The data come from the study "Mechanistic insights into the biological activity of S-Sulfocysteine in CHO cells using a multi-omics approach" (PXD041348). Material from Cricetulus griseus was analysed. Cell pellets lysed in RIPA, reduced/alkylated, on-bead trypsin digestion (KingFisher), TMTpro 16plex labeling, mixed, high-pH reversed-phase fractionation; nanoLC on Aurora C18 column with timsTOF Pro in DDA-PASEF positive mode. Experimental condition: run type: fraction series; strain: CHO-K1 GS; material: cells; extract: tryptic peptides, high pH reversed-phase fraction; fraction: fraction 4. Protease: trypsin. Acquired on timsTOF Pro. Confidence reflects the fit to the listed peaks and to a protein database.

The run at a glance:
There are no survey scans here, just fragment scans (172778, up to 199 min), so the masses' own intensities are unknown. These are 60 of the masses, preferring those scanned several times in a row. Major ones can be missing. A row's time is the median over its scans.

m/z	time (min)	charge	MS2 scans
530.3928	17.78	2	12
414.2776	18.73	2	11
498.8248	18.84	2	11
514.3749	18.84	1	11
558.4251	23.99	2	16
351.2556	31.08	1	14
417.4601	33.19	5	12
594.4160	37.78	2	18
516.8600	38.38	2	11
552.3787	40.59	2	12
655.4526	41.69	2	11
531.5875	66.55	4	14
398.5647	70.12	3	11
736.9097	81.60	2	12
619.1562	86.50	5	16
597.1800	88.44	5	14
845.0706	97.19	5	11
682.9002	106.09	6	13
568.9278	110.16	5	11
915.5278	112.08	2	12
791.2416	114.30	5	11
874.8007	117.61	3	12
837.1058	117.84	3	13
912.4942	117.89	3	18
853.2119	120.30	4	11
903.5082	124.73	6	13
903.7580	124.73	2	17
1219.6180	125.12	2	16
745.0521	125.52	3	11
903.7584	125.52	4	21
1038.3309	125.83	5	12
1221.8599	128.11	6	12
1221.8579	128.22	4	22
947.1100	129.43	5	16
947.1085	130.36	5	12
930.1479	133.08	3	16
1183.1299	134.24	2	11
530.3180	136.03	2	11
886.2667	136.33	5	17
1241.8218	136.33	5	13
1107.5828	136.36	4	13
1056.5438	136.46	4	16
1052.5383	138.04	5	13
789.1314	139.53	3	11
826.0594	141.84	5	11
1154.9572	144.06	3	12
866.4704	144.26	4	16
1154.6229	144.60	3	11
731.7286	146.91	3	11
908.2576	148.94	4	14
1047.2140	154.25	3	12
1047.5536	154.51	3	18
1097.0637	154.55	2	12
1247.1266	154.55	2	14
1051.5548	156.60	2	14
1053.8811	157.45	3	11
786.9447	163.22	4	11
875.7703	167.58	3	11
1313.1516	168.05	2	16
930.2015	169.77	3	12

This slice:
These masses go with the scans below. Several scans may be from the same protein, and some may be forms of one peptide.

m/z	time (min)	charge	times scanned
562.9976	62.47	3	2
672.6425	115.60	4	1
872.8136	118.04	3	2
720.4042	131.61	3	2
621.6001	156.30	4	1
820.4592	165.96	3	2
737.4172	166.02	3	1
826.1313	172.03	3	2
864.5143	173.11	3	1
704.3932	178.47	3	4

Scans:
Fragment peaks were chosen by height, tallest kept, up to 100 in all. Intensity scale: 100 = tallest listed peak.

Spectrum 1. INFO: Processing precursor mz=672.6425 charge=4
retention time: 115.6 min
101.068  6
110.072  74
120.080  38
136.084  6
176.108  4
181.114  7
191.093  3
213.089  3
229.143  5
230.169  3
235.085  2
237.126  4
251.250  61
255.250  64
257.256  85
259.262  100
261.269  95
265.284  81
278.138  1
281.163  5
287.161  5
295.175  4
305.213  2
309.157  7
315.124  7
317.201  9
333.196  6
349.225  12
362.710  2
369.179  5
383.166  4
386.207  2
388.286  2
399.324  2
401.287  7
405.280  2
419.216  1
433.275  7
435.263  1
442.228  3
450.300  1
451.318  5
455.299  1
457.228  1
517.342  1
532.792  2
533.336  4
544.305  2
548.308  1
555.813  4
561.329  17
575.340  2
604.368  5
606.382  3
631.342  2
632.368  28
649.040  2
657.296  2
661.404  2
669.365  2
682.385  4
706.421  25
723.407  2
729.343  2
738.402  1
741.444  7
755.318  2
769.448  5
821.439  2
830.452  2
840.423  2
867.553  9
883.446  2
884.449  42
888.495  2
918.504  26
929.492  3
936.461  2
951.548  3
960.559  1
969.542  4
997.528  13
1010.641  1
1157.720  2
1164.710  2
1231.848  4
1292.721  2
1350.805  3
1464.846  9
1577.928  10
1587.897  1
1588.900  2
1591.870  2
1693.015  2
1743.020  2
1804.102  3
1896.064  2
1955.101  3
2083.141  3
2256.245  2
Possible sequences: {"[TMTpro]-QQAHDLLINK[TMTpro]PDGTFLLR": 0.99}
Annotated peaks: 110.072 immonium H | 120.080 immonium F | 305.213 whole tag | 401.287 y3 | 405.280 a1 | 433.275 b1 | 533.336 a2 | 544.305 b2-NH3 | 555.813 b7++ | 561.329 b2 | 604.368 a3 | 632.368 b3 | 706.421 y6 | 821.439 y7 | 884.449 b5 | 918.504 y8 | 951.548 y14-NH3++ | 969.542 a6 | 997.528 b6 | 1350.805 y9 | 1464.846 y10 | 1577.928 y11 | 1804.102 y13

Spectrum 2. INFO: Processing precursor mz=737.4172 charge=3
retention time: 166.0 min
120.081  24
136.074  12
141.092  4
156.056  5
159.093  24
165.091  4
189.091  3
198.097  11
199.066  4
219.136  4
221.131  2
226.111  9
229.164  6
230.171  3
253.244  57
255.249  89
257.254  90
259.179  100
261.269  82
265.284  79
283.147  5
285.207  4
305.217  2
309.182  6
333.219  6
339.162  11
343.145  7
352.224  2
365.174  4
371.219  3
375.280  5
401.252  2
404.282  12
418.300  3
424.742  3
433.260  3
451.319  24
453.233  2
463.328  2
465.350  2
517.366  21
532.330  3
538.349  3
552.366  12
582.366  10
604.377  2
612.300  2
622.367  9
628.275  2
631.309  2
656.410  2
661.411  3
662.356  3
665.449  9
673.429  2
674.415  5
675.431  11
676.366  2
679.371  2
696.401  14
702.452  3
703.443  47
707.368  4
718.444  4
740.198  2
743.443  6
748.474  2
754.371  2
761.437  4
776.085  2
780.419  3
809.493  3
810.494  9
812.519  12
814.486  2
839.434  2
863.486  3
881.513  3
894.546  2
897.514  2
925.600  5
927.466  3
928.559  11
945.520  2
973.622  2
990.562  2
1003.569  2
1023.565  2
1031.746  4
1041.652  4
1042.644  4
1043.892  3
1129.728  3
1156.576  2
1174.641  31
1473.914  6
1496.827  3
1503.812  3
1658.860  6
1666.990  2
Possible sequences: {"[TMTpro]-VLWPQLC[Carbamidomethyl]EALNMK[TMTpro]": 0.99}
Annotated peaks: 159.093 immonium W | 404.282 b1 | 451.319 y1 | 517.366 b2 | 582.366 y2 | 679.371 y3-NH3 | 696.401 y3 | 703.443 b3 | 809.493 y4 | 863.486 y5-NH3 | 928.559 b5 | 1041.652 b6 | 1496.827 b10-H2O

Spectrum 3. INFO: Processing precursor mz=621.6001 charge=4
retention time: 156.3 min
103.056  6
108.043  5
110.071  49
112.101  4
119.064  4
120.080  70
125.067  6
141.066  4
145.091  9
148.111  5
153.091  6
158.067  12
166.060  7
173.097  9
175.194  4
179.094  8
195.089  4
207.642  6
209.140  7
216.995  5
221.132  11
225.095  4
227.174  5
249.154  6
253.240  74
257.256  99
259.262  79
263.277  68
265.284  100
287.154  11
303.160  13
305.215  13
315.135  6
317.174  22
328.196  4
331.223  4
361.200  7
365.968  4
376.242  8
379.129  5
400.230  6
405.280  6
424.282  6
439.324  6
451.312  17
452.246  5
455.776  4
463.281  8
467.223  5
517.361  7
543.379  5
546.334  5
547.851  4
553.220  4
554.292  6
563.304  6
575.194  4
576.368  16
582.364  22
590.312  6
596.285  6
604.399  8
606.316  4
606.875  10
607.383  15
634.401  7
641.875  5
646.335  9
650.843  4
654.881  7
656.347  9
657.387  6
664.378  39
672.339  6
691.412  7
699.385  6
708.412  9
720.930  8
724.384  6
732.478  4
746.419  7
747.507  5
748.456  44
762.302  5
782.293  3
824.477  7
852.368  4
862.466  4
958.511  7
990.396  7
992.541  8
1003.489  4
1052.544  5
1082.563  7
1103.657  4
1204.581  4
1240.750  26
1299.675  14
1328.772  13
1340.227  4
Possible sequences: not identified

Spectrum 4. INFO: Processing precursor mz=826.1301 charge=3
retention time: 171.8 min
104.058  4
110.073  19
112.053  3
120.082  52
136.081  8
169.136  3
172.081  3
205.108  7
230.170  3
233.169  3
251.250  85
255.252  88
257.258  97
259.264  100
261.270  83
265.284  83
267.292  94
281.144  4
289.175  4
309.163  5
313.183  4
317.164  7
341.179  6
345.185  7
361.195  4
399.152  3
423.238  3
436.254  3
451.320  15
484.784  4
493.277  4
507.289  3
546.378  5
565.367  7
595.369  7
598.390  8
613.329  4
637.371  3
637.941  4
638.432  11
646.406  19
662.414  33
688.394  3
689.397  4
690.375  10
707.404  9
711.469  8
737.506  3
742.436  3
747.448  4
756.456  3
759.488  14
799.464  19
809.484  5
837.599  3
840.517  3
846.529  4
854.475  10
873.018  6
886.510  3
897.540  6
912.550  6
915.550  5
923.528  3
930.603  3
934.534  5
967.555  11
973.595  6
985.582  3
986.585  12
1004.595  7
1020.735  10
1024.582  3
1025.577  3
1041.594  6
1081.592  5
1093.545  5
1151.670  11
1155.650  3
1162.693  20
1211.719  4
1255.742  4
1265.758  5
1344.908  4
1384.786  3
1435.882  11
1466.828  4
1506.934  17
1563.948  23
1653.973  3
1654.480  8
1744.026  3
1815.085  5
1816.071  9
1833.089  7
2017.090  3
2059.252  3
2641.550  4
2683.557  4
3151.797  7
Possible sequences: {"[TMTpro]-ILDLSSAFLMGTNFPNK[TMTpro]": 0.99}
Annotated peaks: 120.082 immonium F | 451.320 y1 | 565.367 y2 | 646.406 b3 | 662.414 y3 | 759.488 b4 | 809.484 y4 | 846.529 b5 | 915.550 b6-H2O | 923.528 y5 | 986.585 b7-H2O | 1004.595 b7 | 1024.582 y6 | 1025.577 y6 M+1 | 1081.592 y7 | 1151.670 b8

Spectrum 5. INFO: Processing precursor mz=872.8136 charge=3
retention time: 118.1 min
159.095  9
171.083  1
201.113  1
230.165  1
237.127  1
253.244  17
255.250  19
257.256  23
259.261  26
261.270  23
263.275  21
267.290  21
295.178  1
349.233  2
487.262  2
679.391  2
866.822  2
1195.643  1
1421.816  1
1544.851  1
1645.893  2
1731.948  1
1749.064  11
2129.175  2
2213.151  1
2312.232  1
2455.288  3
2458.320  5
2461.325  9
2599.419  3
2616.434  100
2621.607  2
Possible sequences: {"[TMTpro]-VSTSWSSVGAAFNVK[TMTpro]PQSR": 0.60, "something else": 0.40}
Annotated peaks: 487.262 y4 | 679.391 b4 | 866.822 parent-H2O+++ | 1195.643 b9 | 1421.816 y10 | 2213.151 y18 | 2616.434 parent

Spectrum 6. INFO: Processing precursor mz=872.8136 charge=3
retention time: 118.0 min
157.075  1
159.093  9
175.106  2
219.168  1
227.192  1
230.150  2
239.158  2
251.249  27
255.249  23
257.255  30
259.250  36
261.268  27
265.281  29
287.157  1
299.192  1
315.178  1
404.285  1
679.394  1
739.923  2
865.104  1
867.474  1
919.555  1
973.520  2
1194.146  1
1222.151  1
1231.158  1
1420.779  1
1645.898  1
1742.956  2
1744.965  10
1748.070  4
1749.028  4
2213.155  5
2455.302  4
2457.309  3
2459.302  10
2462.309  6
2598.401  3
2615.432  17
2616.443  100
Possible sequences: {"[TMTpro]-VSTSWSSVGAAFNVK[TMTpro]PQSR": 0.60, "something else": 0.40}
Annotated peaks: 159.093 immonium W | 404.285 b1 | 679.394 b4 | 739.923 y11++ | 867.474 y14-H2O++ | 919.555 y5 | 2213.155 y18 | 2616.443 parent

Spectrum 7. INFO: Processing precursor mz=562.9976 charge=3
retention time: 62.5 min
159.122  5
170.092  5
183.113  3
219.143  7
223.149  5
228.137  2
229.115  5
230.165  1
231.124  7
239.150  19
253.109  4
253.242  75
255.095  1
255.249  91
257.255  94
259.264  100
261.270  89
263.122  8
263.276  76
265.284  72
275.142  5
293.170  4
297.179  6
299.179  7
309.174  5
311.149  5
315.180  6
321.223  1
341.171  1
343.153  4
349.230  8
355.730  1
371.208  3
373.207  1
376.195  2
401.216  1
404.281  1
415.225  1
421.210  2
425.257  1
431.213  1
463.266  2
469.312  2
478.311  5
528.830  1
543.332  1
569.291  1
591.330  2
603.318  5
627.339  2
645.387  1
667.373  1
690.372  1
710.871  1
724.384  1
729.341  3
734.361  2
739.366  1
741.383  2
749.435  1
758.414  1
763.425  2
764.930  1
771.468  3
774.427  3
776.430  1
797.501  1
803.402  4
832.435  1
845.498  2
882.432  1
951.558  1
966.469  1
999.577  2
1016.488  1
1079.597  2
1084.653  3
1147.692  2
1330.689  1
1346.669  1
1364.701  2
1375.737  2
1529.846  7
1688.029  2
Possible sequences: unknown

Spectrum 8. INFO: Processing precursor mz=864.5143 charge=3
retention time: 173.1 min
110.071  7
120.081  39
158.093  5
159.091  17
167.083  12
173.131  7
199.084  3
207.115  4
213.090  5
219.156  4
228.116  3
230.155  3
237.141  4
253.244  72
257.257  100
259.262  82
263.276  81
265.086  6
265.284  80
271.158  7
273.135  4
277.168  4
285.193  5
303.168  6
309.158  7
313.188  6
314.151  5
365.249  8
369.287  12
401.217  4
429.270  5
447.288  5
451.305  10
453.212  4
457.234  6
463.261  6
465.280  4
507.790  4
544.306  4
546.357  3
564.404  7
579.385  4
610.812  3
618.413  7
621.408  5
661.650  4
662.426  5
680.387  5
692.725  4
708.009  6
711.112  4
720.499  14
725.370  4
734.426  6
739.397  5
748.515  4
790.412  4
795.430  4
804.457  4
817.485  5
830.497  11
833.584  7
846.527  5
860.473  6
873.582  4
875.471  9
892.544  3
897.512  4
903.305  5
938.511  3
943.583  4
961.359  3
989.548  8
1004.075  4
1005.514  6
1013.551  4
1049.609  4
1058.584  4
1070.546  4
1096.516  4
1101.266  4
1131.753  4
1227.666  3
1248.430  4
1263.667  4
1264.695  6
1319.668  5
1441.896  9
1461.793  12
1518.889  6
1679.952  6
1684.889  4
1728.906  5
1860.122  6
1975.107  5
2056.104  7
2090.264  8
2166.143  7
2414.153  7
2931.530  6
Possible sequences: {"[TMTpro]-LSIPDLQENFPSLLGVLK[TMTpro]": 0.90}
Annotated peaks: 120.081 immonium F | 564.404 y2 | 618.413 b3 | 720.499 y4 | 830.497 b5 | 833.584 y5 | 943.583 b6 | 1461.793 b10

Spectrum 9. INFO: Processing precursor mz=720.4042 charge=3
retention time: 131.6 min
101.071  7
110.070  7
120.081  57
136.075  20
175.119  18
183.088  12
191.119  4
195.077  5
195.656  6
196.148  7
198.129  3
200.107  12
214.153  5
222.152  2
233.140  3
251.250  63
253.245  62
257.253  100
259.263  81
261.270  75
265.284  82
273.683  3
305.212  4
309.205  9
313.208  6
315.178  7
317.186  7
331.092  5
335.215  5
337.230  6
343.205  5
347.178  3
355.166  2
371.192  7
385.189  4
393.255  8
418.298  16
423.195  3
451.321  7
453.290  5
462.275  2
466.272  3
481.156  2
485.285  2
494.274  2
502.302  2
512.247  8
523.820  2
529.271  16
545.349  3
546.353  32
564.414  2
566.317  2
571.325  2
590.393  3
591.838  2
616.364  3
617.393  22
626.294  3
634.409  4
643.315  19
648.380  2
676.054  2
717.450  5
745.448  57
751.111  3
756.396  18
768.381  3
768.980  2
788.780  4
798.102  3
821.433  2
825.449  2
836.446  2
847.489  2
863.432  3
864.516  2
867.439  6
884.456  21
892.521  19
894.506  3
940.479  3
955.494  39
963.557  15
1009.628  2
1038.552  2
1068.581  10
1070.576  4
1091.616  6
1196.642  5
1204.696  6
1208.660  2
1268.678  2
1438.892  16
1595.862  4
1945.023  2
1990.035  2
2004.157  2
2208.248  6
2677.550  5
Possible sequences: {"[TMTpro]-IQAQFAQLAQLNPQER": 0.99}
Annotated peaks: 101.071 immonium Q | 120.081 immonium F | 175.119 y1 | 305.212 whole tag | 418.298 b1 | 512.247 y4-NH3 | 529.271 y4 | 546.353 b2 | 617.393 b3 | 626.294 y5-NH3 | 643.315 y5 | 745.448 b4 | 756.396 y6 | 867.439 y7-NH3 | 884.456 y7 | 892.521 b5 | 955.494 y8 | 963.557 b6 | 1068.581 y9 | 1091.616 b7 | 1196.642 y10 | 1204.696 b8

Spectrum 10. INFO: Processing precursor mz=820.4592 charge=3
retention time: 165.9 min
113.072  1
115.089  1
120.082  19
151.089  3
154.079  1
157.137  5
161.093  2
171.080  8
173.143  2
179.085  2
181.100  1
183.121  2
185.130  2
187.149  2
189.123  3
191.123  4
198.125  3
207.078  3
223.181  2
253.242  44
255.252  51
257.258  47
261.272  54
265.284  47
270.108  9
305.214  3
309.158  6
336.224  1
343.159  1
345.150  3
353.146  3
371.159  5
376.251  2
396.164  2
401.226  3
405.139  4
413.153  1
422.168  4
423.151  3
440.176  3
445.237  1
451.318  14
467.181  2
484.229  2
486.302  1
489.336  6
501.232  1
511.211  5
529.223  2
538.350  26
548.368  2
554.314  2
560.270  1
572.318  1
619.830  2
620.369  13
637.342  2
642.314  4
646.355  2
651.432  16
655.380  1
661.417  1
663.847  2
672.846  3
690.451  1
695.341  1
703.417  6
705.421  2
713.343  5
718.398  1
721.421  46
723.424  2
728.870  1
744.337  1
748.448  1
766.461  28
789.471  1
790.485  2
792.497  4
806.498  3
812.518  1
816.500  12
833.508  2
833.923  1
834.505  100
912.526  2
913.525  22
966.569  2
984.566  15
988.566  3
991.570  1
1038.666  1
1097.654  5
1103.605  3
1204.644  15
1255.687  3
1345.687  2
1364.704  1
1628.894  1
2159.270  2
Possible sequences: {"[TMTpro]-ALMTLPGDTSALAFDLSK[TMTpro]": 0.99}
Annotated peaks: 120.082 immonium F | 270.108 int PGD | 305.214 whole tag | 376.251 b1 | 451.318 y1 | 489.336 b2 | 529.223 int PGDTSA | 538.350 y2 | 620.369 b3 | 651.432 y3 | 703.417 b4-H2O | 721.421 b4 | 748.448 y4-H2O | 766.461 y4 | 816.500 b5-H2O | 834.505 b5 | 913.525 y5 | 966.569 y6-H2O | 984.566 y6 | 988.566 b7 | 1097.654 y7 | 1103.605 b8 | 1204.644 b9

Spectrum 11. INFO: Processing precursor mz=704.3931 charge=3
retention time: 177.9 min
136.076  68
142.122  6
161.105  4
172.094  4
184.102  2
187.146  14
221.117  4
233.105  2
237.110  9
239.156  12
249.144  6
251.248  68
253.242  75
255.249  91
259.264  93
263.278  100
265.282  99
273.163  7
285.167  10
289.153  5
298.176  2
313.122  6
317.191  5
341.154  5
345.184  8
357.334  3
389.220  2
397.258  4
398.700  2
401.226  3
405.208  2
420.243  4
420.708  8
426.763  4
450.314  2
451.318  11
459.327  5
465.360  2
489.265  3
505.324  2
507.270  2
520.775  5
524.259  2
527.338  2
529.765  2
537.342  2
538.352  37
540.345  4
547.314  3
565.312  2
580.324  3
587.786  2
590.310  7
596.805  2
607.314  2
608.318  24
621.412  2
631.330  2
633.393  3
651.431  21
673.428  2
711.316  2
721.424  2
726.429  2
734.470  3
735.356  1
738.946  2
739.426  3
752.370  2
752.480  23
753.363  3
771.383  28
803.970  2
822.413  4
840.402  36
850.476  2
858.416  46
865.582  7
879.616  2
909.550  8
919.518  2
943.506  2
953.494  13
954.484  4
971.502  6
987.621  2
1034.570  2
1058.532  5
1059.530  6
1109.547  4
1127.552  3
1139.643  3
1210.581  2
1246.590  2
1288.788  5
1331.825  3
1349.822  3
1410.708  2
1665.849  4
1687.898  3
Possible sequences: none found

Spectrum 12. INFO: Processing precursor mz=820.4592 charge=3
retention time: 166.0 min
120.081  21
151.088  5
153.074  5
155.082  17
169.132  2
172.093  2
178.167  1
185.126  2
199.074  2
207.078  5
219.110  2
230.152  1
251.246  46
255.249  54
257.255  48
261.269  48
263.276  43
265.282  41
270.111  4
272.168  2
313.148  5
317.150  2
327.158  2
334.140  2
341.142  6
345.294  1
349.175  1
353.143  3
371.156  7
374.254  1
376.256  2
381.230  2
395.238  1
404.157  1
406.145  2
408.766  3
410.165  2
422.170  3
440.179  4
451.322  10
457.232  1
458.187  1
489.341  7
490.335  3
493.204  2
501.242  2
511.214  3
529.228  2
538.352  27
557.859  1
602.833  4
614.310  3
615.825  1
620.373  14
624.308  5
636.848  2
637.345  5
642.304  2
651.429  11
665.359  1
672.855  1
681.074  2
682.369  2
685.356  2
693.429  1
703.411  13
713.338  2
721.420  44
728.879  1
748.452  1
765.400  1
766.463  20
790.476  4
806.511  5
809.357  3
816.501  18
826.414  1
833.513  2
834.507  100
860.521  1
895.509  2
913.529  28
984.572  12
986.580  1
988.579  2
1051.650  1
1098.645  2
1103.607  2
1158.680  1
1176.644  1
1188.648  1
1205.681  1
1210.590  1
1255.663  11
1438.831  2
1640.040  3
The same precursor as scan 10 and at about the same time. Shared peaks include that scan's b7, b8, y1, y2, y3, y4, y5 and y6.
Possible sequences: {"[TMTpro]-ALMTLPGDTSALAFDLSK[TMTpro]": 0.99}
Annotated peaks: 120.081 immonium F | 155.082 int PG | 334.140 int AFD | 371.156 int PGDT | 376.256 b1 | 451.322 y1 | 458.187 int PGDTS | 489.341 b2 | 529.228 int PGDTSA | 538.352 y2 | 620.373 b3 | 651.429 y3 | 693.429 a4 | 703.411 b4-H2O | 721.420 b4 | 748.452 y4-H2O | 766.463 y4 | 806.511 a5 | 816.501 b5-H2O | 834.507 b5 | 895.509 y5-H2O | 913.529 y5 | 984.572 y6 | 988.579 b7 | 1103.607 b8

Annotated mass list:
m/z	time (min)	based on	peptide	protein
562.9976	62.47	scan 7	unassigned	-
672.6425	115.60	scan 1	[TMTpro]-QQAHDLLINK[TMTpro]PDGTFLLR	Signal transducer and activator of transcription (G3HLW8)
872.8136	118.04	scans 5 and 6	[TMTpro]-VSTSWSSVGAAFNVK[TMTpro]PQSR (uncertain)	Mipep, if the peptide is right
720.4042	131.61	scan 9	[TMTpro]-IQAQFAQLAQLNPQER	Signal transducer and activator of transcription (G3HLW8)
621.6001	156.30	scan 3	unassigned	-
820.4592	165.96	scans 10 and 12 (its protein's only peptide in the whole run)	[TMTpro]-ALMTLPGDTSALAFDLSK[TMTpro]	Uncharacterized protein C9orf142-like (G3IMC0) (rests on one peptide)
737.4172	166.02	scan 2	[TMTpro]-VLWPQLC[Carbamidomethyl]EALNMK[TMTpro]	Signal transducer and activator of transcription (G3HLW8)
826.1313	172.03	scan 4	[TMTpro]-ILDLSSAFLMGTNFPNK[TMTpro]	Mipep
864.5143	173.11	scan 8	[TMTpro]-LSIPDLQENFPSLLGVLK[TMTpro]	Protein dopey-2 (G3HXN0)
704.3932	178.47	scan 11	unassigned	-

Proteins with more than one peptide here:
- Scans 1, 2 and 9: 3 peptides of Signal transducer and activator of transcription (LOC100755571, G3HLW8). These scans cover residues 182-197, 502-514 and 601-618 of its 793 residues.